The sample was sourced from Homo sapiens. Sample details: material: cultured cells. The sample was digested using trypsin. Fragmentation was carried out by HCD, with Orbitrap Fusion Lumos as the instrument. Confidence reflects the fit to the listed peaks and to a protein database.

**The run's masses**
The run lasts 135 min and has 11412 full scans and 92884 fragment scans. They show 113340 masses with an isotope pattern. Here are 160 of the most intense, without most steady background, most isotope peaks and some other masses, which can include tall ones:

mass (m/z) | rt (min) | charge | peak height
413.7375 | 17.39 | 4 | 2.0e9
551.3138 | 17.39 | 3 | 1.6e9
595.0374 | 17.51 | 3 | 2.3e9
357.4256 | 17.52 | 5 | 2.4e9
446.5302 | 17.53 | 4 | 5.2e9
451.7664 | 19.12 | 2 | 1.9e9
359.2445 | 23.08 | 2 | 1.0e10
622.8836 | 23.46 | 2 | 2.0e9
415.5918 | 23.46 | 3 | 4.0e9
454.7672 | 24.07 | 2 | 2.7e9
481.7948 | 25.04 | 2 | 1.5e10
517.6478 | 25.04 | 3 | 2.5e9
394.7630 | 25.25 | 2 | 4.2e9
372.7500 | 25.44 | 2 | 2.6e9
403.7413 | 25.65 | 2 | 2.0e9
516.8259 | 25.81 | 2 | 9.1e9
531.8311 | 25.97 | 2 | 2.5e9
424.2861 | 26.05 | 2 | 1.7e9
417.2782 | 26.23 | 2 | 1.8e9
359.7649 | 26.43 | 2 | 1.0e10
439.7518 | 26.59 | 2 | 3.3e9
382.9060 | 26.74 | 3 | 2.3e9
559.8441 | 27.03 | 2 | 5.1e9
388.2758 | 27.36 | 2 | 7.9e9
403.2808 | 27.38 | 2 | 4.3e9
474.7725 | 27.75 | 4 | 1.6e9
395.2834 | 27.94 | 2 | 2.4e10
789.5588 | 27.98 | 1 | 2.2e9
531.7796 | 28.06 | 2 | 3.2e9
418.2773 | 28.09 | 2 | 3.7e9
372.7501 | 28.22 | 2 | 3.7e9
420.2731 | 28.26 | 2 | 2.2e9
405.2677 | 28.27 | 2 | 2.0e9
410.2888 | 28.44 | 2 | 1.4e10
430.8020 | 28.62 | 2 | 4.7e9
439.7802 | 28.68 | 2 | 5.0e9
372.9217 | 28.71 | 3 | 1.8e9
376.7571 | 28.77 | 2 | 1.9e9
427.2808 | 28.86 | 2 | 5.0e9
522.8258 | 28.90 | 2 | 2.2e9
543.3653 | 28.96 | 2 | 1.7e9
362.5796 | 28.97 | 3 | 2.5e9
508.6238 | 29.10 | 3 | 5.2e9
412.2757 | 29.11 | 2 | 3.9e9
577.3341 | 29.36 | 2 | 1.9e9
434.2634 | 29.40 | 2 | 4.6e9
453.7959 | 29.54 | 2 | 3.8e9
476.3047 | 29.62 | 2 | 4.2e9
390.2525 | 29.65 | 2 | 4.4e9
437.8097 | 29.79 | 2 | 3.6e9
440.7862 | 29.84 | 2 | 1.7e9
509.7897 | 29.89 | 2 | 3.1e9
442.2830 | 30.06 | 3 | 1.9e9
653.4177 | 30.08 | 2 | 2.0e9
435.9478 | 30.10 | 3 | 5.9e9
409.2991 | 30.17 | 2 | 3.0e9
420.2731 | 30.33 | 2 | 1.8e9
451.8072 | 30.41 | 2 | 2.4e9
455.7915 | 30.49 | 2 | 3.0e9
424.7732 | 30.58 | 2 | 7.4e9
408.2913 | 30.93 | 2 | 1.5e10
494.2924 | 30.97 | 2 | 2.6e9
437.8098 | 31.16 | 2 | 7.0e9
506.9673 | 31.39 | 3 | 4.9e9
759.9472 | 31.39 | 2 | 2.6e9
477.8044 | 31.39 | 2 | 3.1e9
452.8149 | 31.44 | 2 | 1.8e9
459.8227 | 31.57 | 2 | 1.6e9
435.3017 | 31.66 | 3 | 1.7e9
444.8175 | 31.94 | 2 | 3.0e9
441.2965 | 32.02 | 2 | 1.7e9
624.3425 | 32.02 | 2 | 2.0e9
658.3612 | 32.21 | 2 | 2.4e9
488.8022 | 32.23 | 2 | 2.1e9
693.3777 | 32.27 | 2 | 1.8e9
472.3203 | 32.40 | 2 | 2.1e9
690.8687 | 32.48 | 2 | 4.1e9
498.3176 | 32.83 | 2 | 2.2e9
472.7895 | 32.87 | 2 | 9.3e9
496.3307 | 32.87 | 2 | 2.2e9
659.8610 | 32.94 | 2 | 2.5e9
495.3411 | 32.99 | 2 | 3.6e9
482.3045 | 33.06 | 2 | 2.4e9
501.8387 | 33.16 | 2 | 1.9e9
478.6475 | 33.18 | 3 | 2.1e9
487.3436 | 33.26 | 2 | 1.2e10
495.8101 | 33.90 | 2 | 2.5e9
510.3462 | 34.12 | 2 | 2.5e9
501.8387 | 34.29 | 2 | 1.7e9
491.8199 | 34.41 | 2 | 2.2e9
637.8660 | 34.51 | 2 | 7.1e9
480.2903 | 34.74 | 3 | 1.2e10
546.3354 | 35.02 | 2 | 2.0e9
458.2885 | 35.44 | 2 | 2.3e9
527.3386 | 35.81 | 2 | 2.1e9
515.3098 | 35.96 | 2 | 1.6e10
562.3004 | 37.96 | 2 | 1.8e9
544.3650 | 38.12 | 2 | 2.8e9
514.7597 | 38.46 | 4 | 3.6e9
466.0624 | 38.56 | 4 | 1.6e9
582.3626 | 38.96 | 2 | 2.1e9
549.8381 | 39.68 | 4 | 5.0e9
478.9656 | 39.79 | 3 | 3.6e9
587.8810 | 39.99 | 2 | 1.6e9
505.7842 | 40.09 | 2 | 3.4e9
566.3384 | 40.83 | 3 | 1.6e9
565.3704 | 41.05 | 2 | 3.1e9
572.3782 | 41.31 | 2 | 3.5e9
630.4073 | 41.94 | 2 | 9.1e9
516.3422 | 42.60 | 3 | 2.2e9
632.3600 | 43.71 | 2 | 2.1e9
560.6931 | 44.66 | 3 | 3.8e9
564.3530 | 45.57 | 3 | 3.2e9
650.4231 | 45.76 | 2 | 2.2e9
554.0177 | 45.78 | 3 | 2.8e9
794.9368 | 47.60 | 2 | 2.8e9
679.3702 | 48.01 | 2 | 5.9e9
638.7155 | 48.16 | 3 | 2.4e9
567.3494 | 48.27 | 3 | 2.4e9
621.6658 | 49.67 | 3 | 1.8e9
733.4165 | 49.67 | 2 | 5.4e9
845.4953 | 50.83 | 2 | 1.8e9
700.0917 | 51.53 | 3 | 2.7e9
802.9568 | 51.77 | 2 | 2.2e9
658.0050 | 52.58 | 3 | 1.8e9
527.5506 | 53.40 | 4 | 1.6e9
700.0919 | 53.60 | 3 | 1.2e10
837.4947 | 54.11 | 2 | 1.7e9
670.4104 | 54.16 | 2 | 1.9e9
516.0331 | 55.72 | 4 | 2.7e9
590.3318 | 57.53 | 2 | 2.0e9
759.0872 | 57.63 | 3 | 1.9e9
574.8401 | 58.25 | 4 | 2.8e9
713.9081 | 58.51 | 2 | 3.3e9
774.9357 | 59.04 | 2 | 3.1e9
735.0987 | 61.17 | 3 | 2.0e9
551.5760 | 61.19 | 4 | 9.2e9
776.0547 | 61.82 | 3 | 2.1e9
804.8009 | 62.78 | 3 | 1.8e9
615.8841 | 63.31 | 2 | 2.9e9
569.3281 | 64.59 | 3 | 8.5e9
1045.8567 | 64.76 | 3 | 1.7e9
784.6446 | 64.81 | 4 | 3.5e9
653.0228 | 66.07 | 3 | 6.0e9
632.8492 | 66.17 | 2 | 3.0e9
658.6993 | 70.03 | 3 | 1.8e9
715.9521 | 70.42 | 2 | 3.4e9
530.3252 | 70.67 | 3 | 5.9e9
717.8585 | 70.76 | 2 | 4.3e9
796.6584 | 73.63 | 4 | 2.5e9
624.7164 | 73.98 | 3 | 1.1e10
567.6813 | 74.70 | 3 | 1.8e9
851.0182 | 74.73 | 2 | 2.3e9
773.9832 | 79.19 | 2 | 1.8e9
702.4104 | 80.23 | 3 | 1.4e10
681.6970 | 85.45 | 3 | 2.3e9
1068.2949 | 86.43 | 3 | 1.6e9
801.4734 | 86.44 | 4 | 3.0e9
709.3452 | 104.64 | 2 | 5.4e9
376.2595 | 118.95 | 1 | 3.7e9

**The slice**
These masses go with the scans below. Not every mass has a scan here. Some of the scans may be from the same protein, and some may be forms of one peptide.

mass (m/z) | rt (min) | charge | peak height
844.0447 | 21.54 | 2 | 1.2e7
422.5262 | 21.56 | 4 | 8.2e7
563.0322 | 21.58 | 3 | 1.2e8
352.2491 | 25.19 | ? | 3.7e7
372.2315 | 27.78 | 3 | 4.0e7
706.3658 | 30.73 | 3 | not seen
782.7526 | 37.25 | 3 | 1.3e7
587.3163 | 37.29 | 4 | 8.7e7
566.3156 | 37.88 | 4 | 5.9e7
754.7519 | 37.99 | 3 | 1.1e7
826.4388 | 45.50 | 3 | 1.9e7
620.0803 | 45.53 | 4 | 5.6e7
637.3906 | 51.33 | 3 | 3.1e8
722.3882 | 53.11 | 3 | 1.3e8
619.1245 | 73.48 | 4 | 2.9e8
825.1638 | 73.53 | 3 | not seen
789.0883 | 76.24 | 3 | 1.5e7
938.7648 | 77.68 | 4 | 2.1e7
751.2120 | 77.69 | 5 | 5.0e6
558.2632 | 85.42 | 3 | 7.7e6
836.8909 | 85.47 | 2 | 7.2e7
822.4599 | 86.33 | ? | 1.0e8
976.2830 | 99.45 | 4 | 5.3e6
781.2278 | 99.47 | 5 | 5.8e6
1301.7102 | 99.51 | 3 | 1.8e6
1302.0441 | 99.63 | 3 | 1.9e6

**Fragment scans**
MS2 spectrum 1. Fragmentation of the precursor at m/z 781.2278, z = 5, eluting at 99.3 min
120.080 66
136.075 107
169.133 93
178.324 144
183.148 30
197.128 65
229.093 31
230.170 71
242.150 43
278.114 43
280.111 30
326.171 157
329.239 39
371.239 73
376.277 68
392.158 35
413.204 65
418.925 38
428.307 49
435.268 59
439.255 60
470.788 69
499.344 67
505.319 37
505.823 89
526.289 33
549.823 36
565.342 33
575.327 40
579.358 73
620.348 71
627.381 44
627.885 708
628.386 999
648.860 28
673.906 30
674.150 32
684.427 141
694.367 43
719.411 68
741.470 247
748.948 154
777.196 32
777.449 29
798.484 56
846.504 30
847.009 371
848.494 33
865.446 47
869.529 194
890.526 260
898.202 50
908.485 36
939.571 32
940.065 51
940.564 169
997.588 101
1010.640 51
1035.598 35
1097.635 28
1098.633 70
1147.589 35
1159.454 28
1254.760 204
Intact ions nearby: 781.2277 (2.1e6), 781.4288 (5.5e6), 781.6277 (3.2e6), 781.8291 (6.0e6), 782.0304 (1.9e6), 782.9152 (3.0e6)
Annotation: b4 628.386, y7++ 627.885, y11++ 847.009, y12++ 890.526, b5 741.470, y7 1254.760, b6 869.529, b7 940.564, internal PVE 326.171, y9++ 748.948, y8++ 684.427, immonium Y 136.075, b8 997.588, internal PV-CO 169.133, y5++ 505.823, y6++ 579.358, intact tag 230.170, b9 1098.633, y1 376.277, y15+++ 719.411, b3 499.344, immonium F 120.080, internal SPVE 413.204, internal PV 197.128, internal PVEL 439.255, y10++ 798.484, y13++ 940.065, y5 1010.640, b2 428.307, internal NY 278.114, internal LQ 242.150, b1 329.239, y7+++ 418.925, internal NNY 392.158, internal NN 229.093
Likeliest peptide: (tmt)-VVAELQAGTC(cam)FINNYNVSPVELPFGGYK(tmt)K(tmt)
Confidence: almost certain, 99%

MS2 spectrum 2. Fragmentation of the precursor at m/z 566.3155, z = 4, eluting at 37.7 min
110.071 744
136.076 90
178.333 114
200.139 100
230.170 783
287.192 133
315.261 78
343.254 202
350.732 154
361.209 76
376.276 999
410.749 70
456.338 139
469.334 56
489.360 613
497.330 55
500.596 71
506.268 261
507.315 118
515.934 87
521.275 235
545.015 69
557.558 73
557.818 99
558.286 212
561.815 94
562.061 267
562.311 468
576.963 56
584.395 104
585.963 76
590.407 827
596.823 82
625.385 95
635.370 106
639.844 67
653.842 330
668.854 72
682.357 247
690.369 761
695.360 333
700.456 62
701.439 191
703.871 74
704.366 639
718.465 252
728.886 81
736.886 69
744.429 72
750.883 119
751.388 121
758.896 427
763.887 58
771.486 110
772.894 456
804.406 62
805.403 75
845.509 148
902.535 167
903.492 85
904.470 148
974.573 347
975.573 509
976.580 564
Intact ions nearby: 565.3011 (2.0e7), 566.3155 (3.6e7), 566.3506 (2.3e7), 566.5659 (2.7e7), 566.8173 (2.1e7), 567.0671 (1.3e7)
Annotation: y1 376.276, y3 590.407, intact tag 230.170, immonium H 110.071, b9++ 704.366, y2 489.360, prec-NH3++++ iso1 562.311, b10++ 772.894, b9-H2O++ 695.360, b8++ 653.842, prec-NH3++++ 562.061, y4 718.465, b11+++ 558.286, b1 343.254, y4-NH3 701.439, y4-H2O++ 350.732, b2 456.338, y3-NH3++ 287.192, b3 584.395, prec-H2O++++ 561.815, immonium Y 136.076, b7++ 596.823, a1 315.261, b4 744.429, y4-H2O 700.456, b10-H2O++ 763.887
Likeliest peptide: (tmt)-ILQC(cam)YRENTHQTLK(tmt)
Confidence: almost certain, 99%

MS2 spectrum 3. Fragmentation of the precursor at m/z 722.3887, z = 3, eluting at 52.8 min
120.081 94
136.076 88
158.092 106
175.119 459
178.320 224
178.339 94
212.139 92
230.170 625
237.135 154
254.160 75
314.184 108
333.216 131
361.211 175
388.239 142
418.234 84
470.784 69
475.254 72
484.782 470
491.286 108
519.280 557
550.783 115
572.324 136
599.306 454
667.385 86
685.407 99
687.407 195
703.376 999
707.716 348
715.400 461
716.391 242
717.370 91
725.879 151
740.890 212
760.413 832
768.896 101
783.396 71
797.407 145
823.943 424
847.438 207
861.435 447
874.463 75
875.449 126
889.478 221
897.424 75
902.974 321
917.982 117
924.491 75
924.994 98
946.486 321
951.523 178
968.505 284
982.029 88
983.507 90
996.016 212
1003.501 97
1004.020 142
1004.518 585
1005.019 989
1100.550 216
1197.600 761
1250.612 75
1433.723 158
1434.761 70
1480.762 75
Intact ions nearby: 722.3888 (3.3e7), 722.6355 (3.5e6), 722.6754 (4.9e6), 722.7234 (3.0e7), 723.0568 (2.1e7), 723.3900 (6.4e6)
Annotation: b11++ 703.376, y7 760.413, y11 1197.600, intact tag 230.170, b3 519.280, b7++ 484.782, b5 715.400, y1 175.119, y11++ 599.306, b14++ 861.435, y15++ 823.943, b16++ 946.486, y17++ 902.974, prec-H2O+++ 716.391, y10 1100.550, b17++ 996.016, a5 687.407, b7-NH3 951.523, b1 361.211, y13-NH3 1433.723, y13++ 725.879, b13++ 797.407, a1 333.216, y8 875.449, b15++ 917.982, y10++ 550.783, y3-NH3 314.184, a3 491.286, y1-NH3 158.092, b12++ 768.896, y9 1003.501, y13-NH3++ 717.370, b2 418.234, internal PR 254.160, y16++ 874.463
Likeliest peptide: (tmt)-MGTPVPRPPQDMGQIGVR
Confidence: almost certain, 99%

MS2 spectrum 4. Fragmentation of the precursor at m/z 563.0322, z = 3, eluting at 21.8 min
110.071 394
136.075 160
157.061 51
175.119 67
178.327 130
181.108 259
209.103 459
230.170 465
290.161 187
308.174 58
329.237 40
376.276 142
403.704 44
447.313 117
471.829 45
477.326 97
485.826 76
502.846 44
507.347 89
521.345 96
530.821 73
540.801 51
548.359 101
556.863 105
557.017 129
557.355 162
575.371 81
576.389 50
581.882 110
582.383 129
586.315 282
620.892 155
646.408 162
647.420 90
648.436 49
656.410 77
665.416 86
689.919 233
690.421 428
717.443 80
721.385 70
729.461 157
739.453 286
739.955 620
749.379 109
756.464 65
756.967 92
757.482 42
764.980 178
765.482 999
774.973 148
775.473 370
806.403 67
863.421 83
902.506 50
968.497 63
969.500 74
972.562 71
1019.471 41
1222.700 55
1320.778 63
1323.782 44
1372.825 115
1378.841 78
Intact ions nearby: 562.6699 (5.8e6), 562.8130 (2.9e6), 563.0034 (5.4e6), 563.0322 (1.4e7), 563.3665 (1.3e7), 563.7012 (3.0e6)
Annotation: intact tag 230.170, prec-NH3+++ 557.355, y4 646.408, b8++ 620.892, y1 376.276, y2 447.313, b7++ 556.863, b6++ 521.345, y9++ 665.416, y3 575.371, y5 717.443, b9++ 656.410, b5++ 485.826, y8 972.562
Likeliest peptide: K(tmt)K(tmt)GPTAAQAK(tmt)
Confidence: about even, 50%
Close rivals: (tmt)-KK(tmt)GPTAAQAK(tmt) (about even, 45%)
The site of the modification is ambiguous.

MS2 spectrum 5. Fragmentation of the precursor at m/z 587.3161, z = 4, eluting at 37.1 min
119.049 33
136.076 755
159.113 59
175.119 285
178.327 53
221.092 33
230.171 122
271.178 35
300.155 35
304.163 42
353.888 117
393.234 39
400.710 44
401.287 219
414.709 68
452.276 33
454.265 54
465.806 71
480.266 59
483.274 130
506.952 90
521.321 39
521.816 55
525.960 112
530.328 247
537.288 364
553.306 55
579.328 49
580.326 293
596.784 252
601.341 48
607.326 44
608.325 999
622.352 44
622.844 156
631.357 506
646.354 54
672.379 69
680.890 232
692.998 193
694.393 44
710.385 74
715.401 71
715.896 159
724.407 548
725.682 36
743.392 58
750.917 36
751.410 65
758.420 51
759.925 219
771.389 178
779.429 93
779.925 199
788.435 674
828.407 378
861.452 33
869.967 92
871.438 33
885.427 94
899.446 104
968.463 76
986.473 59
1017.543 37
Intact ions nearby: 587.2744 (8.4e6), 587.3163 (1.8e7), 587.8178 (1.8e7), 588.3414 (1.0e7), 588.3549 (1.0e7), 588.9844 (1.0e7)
Annotation: b4 608.325, immonium Y 136.076, y12++ 788.435, y10++ 724.407, y8++ 631.357, b6 828.407, b3 537.288, a4 580.326, y1 175.119, y6++ 530.328, y9++ 680.890, y11++ 759.925, y4++ 401.287, y12-NH3++ 779.925, b5 771.389, y10-NH3++ 715.896, y8-NH3++ 622.844, y10+++ 483.274, intact tag 230.171, y6+++ 353.888, y12+++ 525.960, b7 899.446, y12-H2O++ 779.429, y13++ 869.967, y11+++ 506.952, b8-H2O 968.463, y5++ 465.806, y10-H2O++ 715.401, y9-NH3++ 672.379, y11-NH3++ 751.410, b2 480.266, b8 986.473, a5 743.392, y6-NH3++ 521.816, y9+++ 454.265, y7-NH3++ 579.328, y8-H2O++ 622.352, b1 393.234, y6-H2O++ 521.321, y11-H2O++ 750.917, internal YG 221.092, a2 452.276, y13-NH3++ 861.452
Likeliest peptide: (tmt)-YSGAYGASVSDEELK(tmt)RR
Confidence: almost certain, 99%

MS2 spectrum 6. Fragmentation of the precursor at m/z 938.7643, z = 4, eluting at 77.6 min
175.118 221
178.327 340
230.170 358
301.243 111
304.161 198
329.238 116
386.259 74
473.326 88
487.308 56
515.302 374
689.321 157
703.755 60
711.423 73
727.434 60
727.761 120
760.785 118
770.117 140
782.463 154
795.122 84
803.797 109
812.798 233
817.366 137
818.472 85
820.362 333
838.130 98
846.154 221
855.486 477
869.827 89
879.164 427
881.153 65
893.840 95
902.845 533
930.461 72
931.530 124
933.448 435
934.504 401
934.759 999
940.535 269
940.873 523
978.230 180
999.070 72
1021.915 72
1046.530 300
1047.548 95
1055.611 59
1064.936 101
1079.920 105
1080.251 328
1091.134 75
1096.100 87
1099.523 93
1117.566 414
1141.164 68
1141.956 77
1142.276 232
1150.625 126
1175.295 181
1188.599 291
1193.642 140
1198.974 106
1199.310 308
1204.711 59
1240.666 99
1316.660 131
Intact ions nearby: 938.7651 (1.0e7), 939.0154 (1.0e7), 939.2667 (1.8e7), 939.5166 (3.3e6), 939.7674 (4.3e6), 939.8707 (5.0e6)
Annotation: prec-NH3++++ iso1 934.759, b21+++ 902.845, b22+++ iso1 940.873, b19+++ 855.486, y7 933.448, b20+++ 879.164, y9 1117.566, prec-NH3++++ 934.504, b3 515.302, intact tag 230.170, y6 820.362, y26+++ iso1 1080.251, y8 1046.530, y10 1188.599, b22+++ 940.535, b18+++ 812.798, y1 175.118, y2 304.161, b23+++ 978.230, y5 689.321, b6 782.463, b17+++ 770.117, y11 1316.660, b16+++ iso1 727.761, b1 329.238, a1 301.243, y26+++ 1079.920, b10 1240.666, y19+++ 838.130, y18+++ 795.122, b2 386.259, b5 711.423, b24+++ 1021.915, y20+++ 881.153, b16+++ 727.434, b15+++ 703.755, a3 487.308
Likeliest peptide: (tmt)-VGEPVALSEEERLK(tmt)LAQQQAALLMQQEER
Confidence: almost certain, 99%

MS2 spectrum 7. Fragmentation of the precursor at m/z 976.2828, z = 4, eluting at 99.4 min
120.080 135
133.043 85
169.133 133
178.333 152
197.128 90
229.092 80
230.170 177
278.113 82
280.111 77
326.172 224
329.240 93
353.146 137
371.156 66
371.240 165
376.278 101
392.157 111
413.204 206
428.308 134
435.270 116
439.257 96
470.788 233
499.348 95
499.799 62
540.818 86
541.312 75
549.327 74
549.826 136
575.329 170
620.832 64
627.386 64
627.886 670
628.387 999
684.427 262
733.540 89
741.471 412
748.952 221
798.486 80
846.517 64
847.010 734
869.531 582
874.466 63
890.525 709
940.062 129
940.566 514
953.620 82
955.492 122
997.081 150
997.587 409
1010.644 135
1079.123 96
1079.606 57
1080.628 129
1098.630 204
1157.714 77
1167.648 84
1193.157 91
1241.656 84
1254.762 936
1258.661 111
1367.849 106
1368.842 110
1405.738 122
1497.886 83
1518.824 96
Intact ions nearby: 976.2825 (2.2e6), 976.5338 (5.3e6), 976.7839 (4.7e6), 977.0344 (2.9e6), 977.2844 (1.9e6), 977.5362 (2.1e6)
The same neutral mass as scan 1, in a different charge state and at about the same time. The peaks in common include scan 1's y7, y7++, y8++, y9++, y10++, y11++, y12++ and y13++.
Annotation: b4 628.387, y7 1254.762, y11++ 847.010, y12++ 890.525, y7++ 627.886, b6 869.531, b7 940.566, b5 741.471, b8 997.587, y8++ 684.427, internal PVE 326.172, y9++ 748.952, internal SPVE 413.204, b9 1098.630, intact tag 230.170, y14++ 997.081, immonium F 120.080, y5 1010.644, b2 428.308, internal PV-CO 169.133, y13++ 940.062, b9-H2O 1080.628, b11 1405.738, internal NNY 392.157, b10 1258.661, y8 iso1 1368.842, y8 1367.849, y1 376.278, b12 1518.824, internal PVEL 439.257, b3 499.348, b1 329.240, internal PV 197.128, y2 733.540, immonium C(cam) 133.043, internal NY 278.113, y4 953.620, y10++ 798.486, internal NN 229.092, y6 1157.714
Likeliest peptide: (tmt)-VVAELQAGTC(cam)FINNYNVSPVELPFGGYK(tmt)K(tmt)
Confidence: almost certain, 99%

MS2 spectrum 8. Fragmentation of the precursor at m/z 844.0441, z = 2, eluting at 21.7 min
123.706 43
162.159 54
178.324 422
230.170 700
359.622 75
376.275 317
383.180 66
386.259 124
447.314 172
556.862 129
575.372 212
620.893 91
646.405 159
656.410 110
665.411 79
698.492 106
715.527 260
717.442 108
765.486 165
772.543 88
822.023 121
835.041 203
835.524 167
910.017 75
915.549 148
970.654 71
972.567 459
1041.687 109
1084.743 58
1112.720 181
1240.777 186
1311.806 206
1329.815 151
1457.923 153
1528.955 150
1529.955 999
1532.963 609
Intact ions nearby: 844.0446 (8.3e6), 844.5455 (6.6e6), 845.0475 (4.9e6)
Annotation: intact tag 230.170, y8 972.567, y1 376.275, b2 715.527, y3 575.372, b9 1311.806, prec-H2O++ 835.041, b8 1240.777, b7 1112.720, y2 447.314, prec-NH3++ 835.524, y4 646.405, y9 1329.815, y7 915.549, b7++ 556.862, b9++ 656.410, b6 1041.687, y5 717.442, b2-NH3 698.492, b8++ 620.893, b3 772.543, y9++ 665.411, b5 970.654
Likeliest peptide: (tmt)-KK(tmt)GPTAAQAK(tmt)
Confidence: highly likely, 90%
Close rivals: K(tmt)K(tmt)GPTAAQAK(tmt) (less likely, 5%)
The site of the modification is ambiguous.

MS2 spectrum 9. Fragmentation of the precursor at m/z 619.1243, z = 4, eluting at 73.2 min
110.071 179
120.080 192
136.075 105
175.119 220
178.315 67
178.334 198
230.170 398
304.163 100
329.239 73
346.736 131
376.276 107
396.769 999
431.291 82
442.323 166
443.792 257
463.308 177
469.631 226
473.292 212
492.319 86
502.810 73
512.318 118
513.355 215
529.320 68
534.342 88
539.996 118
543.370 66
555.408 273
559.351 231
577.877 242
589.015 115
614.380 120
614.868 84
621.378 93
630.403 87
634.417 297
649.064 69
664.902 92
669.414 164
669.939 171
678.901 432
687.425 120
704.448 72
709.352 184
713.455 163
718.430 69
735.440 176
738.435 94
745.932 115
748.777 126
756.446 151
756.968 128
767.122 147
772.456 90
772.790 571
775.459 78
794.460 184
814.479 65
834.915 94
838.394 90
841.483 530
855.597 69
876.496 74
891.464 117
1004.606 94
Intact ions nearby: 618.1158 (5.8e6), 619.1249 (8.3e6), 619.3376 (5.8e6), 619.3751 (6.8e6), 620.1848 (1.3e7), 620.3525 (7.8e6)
Annotation: y4++ 396.769, b11++ 841.483, b8++ 678.901, intact tag 230.170, b4++ 443.792, y7++ 559.351, y1 175.119, immonium F 120.080, y11++ 794.460, b9++ 735.440, b14+++ 767.122, b7++ 614.380, y10++ 745.932, y6 1004.606, b5++ 492.319, prec-NH3++++ 614.868, b10-NH3++ 775.459, y6++ 502.810, y12+++ 649.064, b3 529.320
Likeliest peptide: (tmt)-GIEK(tmt)PPFELPDFIK(tmt)R
Confidence: almost certain, 99%
Looks chimeric with: (tmt)-ATAPVSFNYYGVVTGPSASK(tmt), charge 4, m/z 619.34; its peaks: y1 376.276, y2 463.308, b3 473.292, y3 534.342, y4 621.378, b5 669.414, y5 718.430, b6 756.446, y7 876.496

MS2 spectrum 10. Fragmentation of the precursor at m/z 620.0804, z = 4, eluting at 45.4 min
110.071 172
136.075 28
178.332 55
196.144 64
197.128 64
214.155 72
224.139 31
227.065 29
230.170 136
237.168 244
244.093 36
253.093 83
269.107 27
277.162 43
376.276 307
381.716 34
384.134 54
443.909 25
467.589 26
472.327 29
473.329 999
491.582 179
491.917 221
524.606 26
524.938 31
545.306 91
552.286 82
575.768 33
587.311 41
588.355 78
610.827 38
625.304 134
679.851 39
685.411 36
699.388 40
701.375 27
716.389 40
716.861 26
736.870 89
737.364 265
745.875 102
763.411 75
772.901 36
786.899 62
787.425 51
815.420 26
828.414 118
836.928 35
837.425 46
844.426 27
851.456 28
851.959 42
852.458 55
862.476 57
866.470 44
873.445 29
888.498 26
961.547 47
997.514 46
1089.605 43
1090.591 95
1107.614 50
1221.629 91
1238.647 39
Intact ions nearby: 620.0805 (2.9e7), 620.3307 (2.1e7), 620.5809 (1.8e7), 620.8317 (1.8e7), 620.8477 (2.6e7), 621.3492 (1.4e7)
Annotation: y2 473.329, y1 376.276, b13-NH3++ 737.364, y2++ 237.168, immonium H 110.071, intact tag 230.170, b13++ 745.875, b10-NH3 1090.591, b10-H2O++ 545.306, b11-NH3 1221.629, b13-H2O++ 736.870, internal HD 253.093, y3 588.355, b7-NH3 763.411, a2 214.155, b14-NH3++ 786.899, b8-NH3 862.476, internal MHD 384.134, b10 1107.614, b9-NH3 961.547, b15-NH3++ 837.425, b10-H2O 1089.605, y4-NH3 699.388, b11 1238.647, b12-NH3++ 679.851, b11-H2O++ 610.827, internal QD 244.093, b15-H2O++ 836.928, b7-H2O++ 381.716, b2-H2O 224.139, internal MH 269.107, y6 888.498
Likeliest peptide: QLVARPDVVEMHDVTAQDPK(tmt)
Confidence: highly likely, 90%

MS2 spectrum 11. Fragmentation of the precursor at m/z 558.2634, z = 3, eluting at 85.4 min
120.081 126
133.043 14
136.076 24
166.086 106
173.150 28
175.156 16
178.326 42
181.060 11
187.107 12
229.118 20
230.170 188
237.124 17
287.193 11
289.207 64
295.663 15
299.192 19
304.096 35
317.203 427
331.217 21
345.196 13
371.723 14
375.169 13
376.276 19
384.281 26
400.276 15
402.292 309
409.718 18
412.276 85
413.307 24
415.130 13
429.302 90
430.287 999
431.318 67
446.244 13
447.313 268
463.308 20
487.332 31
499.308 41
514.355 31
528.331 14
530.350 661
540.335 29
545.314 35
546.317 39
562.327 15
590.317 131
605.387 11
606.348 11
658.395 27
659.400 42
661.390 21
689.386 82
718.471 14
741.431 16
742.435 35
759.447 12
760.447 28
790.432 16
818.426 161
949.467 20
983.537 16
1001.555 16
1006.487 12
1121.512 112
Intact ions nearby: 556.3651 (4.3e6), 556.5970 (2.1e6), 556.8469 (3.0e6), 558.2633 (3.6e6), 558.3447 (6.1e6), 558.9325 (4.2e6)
Annotation: b2 430.287, a2 402.292, intact tag 230.170, b5 818.426, b3 590.317, immonium F 120.081, b8 1121.512, y1 166.086, b2-H2O 412.276, b4 689.386, internal MGD 304.096, b1 331.217, a4 661.390, internal VE 229.118, b6 949.467, y2 237.124, a5 790.432, a3 562.327, immonium C(cam) 133.043, b7 1006.487
Likeliest peptide: (tmt)-TVC(cam)VEMGDVESAF
Confidence: almost certain, 99%

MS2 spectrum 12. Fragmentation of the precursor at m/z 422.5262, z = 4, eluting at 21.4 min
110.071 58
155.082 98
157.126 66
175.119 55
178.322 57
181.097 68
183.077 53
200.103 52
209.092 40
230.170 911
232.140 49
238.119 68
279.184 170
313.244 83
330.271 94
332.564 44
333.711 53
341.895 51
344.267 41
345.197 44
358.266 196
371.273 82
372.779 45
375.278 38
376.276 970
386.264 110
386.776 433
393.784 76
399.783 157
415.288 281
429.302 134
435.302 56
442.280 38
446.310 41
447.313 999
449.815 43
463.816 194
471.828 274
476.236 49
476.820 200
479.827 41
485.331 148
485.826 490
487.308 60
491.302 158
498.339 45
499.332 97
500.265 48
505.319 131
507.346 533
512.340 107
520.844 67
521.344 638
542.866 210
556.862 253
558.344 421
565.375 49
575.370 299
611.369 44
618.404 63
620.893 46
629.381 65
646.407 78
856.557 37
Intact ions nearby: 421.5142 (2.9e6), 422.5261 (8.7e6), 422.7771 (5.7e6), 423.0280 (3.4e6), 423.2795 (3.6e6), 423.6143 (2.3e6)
The same neutral mass as scan 8, in a different charge state and at about the same time. Recurring here: scan 8's b7++, b8++, y1, y2, y3 and y4.
Annotation: y2 447.313, y1 376.276, intact tag 230.170, b6++ 521.344, b5++ 485.826, b3++ 386.776, y3-NH3 558.344, y3 575.370, internal K(tmt)G 415.288, b7++ 556.862, b5-H2O++ 476.820, b1 358.266, y2-H2O 429.302, b6-H2O++ 512.340, internal GP 155.082, a1 330.271, y4 646.407, y4-NH3 629.381, b4++ 435.302, internal AQ 200.103, b8++ 620.893
Likeliest peptide: (tmt)-KK(tmt)GPTAAQAK(tmt)
Confidence: highly likely, 95%

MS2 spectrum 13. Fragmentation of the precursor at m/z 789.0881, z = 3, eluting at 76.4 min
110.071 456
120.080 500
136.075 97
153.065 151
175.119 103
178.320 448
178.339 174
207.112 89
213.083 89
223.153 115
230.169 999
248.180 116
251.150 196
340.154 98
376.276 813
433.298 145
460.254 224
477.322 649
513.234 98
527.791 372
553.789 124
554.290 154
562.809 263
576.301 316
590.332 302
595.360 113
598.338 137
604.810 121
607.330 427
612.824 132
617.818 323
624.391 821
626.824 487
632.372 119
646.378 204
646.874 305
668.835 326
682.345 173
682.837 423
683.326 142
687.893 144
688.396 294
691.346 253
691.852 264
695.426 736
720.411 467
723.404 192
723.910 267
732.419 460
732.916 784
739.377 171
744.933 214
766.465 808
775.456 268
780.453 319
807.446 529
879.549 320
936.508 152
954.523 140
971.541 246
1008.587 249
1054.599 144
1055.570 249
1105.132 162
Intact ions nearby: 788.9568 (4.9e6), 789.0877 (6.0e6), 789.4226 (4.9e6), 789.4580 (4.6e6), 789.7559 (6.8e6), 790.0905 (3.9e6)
Annotation: none made
Likeliest peptide: no reliable match

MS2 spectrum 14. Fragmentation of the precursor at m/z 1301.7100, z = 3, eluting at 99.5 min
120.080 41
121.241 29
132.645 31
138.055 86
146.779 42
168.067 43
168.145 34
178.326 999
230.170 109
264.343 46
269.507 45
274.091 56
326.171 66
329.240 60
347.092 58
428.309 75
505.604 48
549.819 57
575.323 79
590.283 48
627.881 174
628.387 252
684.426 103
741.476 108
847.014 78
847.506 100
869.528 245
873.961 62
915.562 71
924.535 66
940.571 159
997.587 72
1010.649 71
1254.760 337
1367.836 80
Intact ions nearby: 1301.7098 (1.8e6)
Annotation: y7 1254.760, b4 628.387, b6 869.528, y7++ 627.881, b7 940.571, intact tag 230.170, b5 741.476, y8++ 684.426, y8 1367.836, y11++ 847.014, b2 428.309, b8 997.587, y5 1010.649, internal PVE 326.171, b1 329.240, immonium F 120.080
Likeliest peptide: (tmt)-VVAELQAGTC(cam)FINNYNVSPVELPFGGYK(tmt)K(tmt) isolated at M+1
Confidence: highly likely, 90%

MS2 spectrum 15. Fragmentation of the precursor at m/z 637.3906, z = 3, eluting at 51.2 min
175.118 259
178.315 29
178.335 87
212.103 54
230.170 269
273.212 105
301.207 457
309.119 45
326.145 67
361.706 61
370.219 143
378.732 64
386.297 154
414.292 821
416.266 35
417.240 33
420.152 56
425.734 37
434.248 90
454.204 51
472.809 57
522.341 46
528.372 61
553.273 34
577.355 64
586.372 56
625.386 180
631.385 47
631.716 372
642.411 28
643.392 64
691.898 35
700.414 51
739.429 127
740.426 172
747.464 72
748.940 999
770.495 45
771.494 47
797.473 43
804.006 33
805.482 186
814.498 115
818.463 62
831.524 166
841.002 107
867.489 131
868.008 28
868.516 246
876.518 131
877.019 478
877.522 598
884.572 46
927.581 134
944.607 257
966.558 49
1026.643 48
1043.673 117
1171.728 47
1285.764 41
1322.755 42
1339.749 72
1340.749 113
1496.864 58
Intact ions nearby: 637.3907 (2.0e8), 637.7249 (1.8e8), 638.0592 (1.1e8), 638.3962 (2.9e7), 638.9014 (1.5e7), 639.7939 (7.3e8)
Annotation: y11++ 748.940, b2 414.292, b1 301.207, prec-NH3+++ 631.716, intact tag 230.170, y1 175.118, y6 944.607, b12++ 868.516, y12++ 805.482, b4 625.386, y11-NH3++ 740.426, y5 831.524, a2 386.297, y6-NH3 927.581, b6 867.489, b5 739.429, y7 1043.673, y5-NH3 814.498, a1 273.212, b10++ 747.464, internal PNN 326.145, y9++ 643.392, internal LGK(tmt) 528.372, y11 1496.864, y6++ 472.809, y8++ 586.372, internal PN 212.103, internal PNNQ 454.204, y10++ 700.414, b7 966.558, y7-NH3 1026.643, prec-H2O+++ 631.385, y8 1171.728, y7++ 522.341, y9 1285.764, y5++ 416.266, y10-NH3++ 691.898, internal PNNQV 553.273, b11++ 804.006, y3 417.240
Likeliest peptide: (tmt)-AIPNNQVLGK(tmt)IER
Confidence: almost certain, 99%

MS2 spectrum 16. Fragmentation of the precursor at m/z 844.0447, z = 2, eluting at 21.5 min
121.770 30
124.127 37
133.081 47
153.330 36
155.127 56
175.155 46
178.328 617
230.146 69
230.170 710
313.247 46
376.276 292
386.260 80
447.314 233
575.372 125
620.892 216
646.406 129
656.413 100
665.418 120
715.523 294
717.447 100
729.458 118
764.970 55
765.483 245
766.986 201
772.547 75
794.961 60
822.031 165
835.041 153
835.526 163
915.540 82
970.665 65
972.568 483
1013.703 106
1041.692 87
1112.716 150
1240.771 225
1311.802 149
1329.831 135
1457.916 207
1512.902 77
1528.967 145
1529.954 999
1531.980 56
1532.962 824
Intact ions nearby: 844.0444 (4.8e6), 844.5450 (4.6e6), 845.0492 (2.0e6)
The same neutral mass as scan 12, at another charge and at about the same time. Shared peaks include that scan's b8++, y1, y2, y3 and y4.
Annotation: intact tag 230.170, y8 972.568, b2 715.523, y1 376.276, y2 447.314, b8 1240.771, b8++ 620.892, prec-NH3++ 835.526, prec-H2O++ 835.041, b7 1112.716, b9 1311.802, y9 1329.831, y4 646.406, y3 575.372, y9++ 665.418, b9++ 656.413, y5 717.447, b6 1041.692, y7 915.540, b3 772.547
Likeliest peptide: (tmt)-KK(tmt)GPTAAQAK(tmt)
Confidence: more likely than not, 70%
Close rivals: K(tmt)K(tmt)GPTAAQAK(tmt) (less likely, 25%)
The site of the modification is ambiguous.

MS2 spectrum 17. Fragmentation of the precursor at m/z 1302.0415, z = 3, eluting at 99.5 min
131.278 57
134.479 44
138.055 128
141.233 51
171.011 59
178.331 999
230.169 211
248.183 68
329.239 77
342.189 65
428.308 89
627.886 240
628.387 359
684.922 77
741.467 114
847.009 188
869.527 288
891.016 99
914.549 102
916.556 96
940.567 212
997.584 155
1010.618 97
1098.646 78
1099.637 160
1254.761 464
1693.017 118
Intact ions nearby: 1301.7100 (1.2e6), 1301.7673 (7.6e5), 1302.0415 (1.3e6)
Annotation: y7 1254.761, b4 628.387, b6 869.527, y7++ 627.886, b7 940.567, intact tag 230.169, y11++ 847.009, b8 997.584, y11 1693.017, b5 741.467, b2 428.308, b9 1098.646, b1 329.239
Likeliest peptide: (tmt)-VVAELQAGTC(cam)FINNYNVSPVELPFGGYK(tmt)K(tmt) isolated at M+2
Confidence: more likely than not, 70%
Close rivals: (tmt)-VVAELQAGTC(cam)FINNYN(deam)VSPVELPFGGYK(tmt)K(tmt) isolated at M+1 (less likely, 5%); (tmt)-VVAELQAGTC(cam)FIN(deam)NYNVSPVELPFGGYK(tmt)K(tmt) isolated at M+1 (less likely, 5%); (tmt)-VVAELQAGTC(cam)FINN(deam)YNVSPVELPFGGYK(tmt)K(tmt) isolated at M+1 (less likely, 5%)
Deamidation and a 13C precursor both add about 1 Da.

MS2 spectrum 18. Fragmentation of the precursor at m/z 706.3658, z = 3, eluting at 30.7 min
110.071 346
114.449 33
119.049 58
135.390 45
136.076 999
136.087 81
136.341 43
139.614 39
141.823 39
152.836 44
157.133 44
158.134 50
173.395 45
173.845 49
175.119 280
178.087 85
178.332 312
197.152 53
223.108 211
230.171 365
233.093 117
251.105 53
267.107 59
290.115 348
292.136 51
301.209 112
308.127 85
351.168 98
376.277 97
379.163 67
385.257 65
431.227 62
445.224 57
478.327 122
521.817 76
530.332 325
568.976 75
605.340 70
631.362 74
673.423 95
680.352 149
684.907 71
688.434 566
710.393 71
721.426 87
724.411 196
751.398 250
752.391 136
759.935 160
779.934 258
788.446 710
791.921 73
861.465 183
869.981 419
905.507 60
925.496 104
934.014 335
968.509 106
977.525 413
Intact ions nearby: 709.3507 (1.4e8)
Compared with scan 5, the neutral mass is about 229.16 Da lighter. Recurring here: that scan's y1, y6++, y8++, y10++, y11++, y12++ and y13++. Shifted by that mass: scan 5's b2 to 251.105, b3 to 308.127, b4 to 379.163.
Annotation: immonium Y 136.076, y12++ 788.446, y13++ 869.981, y16++ 977.525, intact tag 230.171, b3-H2O 290.115, y15++ 934.014, y6++ 530.332, y1 175.119, y12-NH3++ 779.934, a2 223.108, y10++ 724.411, y13-NH3++ 861.465, y11++ 759.935, b2-H2O 233.093, y16-H2O++ 968.509, y15-NH3++ 925.496, a4 351.168, b3 308.127, y6-NH3++ 521.817, y8++ 631.362, b4 379.163, y14++ 905.507, b2 251.105
Likeliest peptide: YSGAYGASVSDEELK(tmt)RR
Confidence: almost certain, 99%

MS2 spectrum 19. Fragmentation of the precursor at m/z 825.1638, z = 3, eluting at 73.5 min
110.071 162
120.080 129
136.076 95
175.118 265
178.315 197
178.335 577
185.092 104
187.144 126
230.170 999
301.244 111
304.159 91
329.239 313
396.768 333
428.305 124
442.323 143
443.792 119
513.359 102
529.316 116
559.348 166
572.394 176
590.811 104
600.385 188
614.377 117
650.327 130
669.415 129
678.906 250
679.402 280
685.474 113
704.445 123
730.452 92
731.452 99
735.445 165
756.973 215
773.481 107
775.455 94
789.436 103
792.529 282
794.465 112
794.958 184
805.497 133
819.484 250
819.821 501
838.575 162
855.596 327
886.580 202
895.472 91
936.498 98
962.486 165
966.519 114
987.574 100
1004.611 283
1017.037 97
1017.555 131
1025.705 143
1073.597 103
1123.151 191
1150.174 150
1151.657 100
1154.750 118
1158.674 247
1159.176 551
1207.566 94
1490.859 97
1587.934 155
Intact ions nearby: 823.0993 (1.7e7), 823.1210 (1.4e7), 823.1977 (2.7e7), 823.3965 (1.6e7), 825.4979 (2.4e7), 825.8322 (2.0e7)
The same neutral mass as scan 9, in a different charge state and at about the same time. Recurring here: that scan's b7++, b8++, b9++, y1, y4++, y6, y7++ and y11++.
Annotation: intact tag 230.170, prec-NH3+++ iso1 819.821, y4++ 396.768, y6 1004.611, y4 792.529, b8++ iso1 679.402, y1 175.118, b8++ 678.906, prec-NH3+++ 819.484, b4 886.580, y7++ 559.348, b9++ 735.445, y11 1587.934, b14++ 1150.174, immonium F 120.080, b4++ 443.792, b7++ 614.377, b3 529.316, y11++ 794.465, y6-NH3 987.574, y10 1490.859, b10-NH3++ 775.455
Likeliest peptide: (tmt)-GIEK(tmt)PPFELPDFIK(tmt)R
Confidence: almost certain, 99%
Looks chimeric with: (tmt)-VLTSGC(cam)DSSALEGLPLIK(tmt)R, charge 3, m/z 825.47; its peaks: b2 442.323, y5 855.596, b7 962.486, y7 1025.705, y8 1154.750

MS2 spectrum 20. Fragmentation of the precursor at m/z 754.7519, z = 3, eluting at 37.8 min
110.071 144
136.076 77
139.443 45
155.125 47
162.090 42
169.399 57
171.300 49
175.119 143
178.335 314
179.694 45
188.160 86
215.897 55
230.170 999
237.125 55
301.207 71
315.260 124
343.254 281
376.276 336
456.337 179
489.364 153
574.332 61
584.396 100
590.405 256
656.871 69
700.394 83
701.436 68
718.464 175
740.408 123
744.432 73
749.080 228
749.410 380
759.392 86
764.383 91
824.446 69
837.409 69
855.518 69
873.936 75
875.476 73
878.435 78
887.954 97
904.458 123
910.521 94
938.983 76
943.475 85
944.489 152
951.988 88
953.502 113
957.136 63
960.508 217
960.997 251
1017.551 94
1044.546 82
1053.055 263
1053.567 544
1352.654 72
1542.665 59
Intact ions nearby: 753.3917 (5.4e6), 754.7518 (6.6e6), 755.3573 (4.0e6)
Same neutral mass as scan 2, at another charge and at about the same time. The peaks in common include that scan's b1, b2, b3, b4, y1, y2, y3 and y4.
Annotation: intact tag 230.170, prec-NH3+++ iso1 749.410, y1 376.276, b1 343.254, y3 590.405, prec-NH3+++ 749.080, y13++ 960.508, b2 456.337, y4 718.464, y2 489.364, immonium H 110.071, a1 315.260, b3 584.396, b10-NH3++ 764.383, y13-NH3++ 951.988, b12-H2O++ 878.435, immonium Y 136.076, b4 744.432, y5 855.518, y4-NH3 701.436
Likeliest peptide: (tmt)-ILQC(cam)YRENTHQTLK(tmt)
Confidence: almost certain, 99%

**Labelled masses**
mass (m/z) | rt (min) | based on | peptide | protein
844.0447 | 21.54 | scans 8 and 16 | (tmt)-KK(tmt)GPTAAQAK(tmt) (site uncertain) | EDF1
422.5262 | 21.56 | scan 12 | (tmt)-KK(tmt)GPTAAQAK(tmt) | EDF1
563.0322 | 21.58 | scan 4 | K(tmt)K(tmt)GPTAAQAK(tmt) (site uncertain) | EDF1
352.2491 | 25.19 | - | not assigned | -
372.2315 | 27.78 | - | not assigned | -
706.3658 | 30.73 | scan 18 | YSGAYGASVSDEELK(tmt)RR | CHCHD3
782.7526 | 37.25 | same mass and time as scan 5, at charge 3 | (tmt)-YSGAYGASVSDEELK(tmt)RR | CHCHD3
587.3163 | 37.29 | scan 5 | (tmt)-YSGAYGASVSDEELK(tmt)RR | CHCHD3
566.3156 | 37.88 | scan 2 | (tmt)-ILQC(cam)YRENTHQTLK(tmt) | CHCHD3
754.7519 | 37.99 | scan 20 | (tmt)-ILQC(cam)YRENTHQTLK(tmt) | CHCHD3
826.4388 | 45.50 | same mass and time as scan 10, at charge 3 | QLVARPDVVEMHDVTAQDPK(tmt) | SF3B2
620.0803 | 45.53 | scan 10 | QLVARPDVVEMHDVTAQDPK(tmt) | SF3B2
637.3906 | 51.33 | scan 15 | (tmt)-AIPNNQVLGK(tmt)IER | EDF1
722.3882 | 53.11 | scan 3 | (tmt)-MGTPVPRPPQDMGQIGVR | SF3B2
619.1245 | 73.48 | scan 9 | (tmt)-GIEK(tmt)PPFELPDFIK(tmt)R | SF3B2
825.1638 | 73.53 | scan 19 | (tmt)-GIEK(tmt)PPFELPDFIK(tmt)R | SF3B2
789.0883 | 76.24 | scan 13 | not assigned | -
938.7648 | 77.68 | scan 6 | (tmt)-VGEPVALSEEERLK(tmt)LAQQQAALLMQQEER | SF3B2
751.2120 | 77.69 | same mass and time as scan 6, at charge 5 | (tmt)-VGEPVALSEEERLK(tmt)LAQQQAALLMQQEER | SF3B2
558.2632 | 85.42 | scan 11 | (tmt)-TVC(cam)VEMGDVESAF | ALDH9A1
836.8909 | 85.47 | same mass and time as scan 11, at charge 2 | (tmt)-TVC(cam)VEMGDVESAF | ALDH9A1
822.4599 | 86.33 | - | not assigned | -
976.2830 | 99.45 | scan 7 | (tmt)-VVAELQAGTC(cam)FINNYNVSPVELPFGGYK(tmt)K(tmt) | ALDH9A1
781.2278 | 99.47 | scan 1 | (tmt)-VVAELQAGTC(cam)FINNYNVSPVELPFGGYK(tmt)K(tmt) | ALDH9A1
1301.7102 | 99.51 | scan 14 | (tmt)-VVAELQAGTC(cam)FINNYNVSPVELPFGGYK(tmt)K(tmt) isolated at M+1 | ALDH9A1
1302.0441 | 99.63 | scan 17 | (tmt)-VVAELQAGTC(cam)FINNYNVSPVELPFGGYK(tmt)K(tmt) isolated at M+2 (uncertain) | ALDH9A1

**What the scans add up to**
- Scans 1, 7, 11, 14 and 17: 2 peptides of 4-trimethylaminobutyraldehyde dehydrogenase (ALDH9A1, P49189). These scans cover residues 434-462 and 482-494 of its 494 residues.
- Scans 2, 5, 18 and 20: 2 peptides of MICOS complex subunit MIC19 (CHCHD3, Q9NX63). These scans cover residues 49-65 and 190-203 of its 227 residues.
- Scans 3, 6, 9, 10 and 19: 4 peptides of Splicing factor 3B subunit 2 (SF3B2, Q13435). These scans cover residues 135-163, 199-216, 467-486 and 516-530 of its 895 residues.
- Scans 4, 8, 12, 15 and 16: 2 peptides of Endothelial differentiation-related factor 1 (EDF1, O60869). These scans cover residues 14-23 and 114-126 of its 148 residues.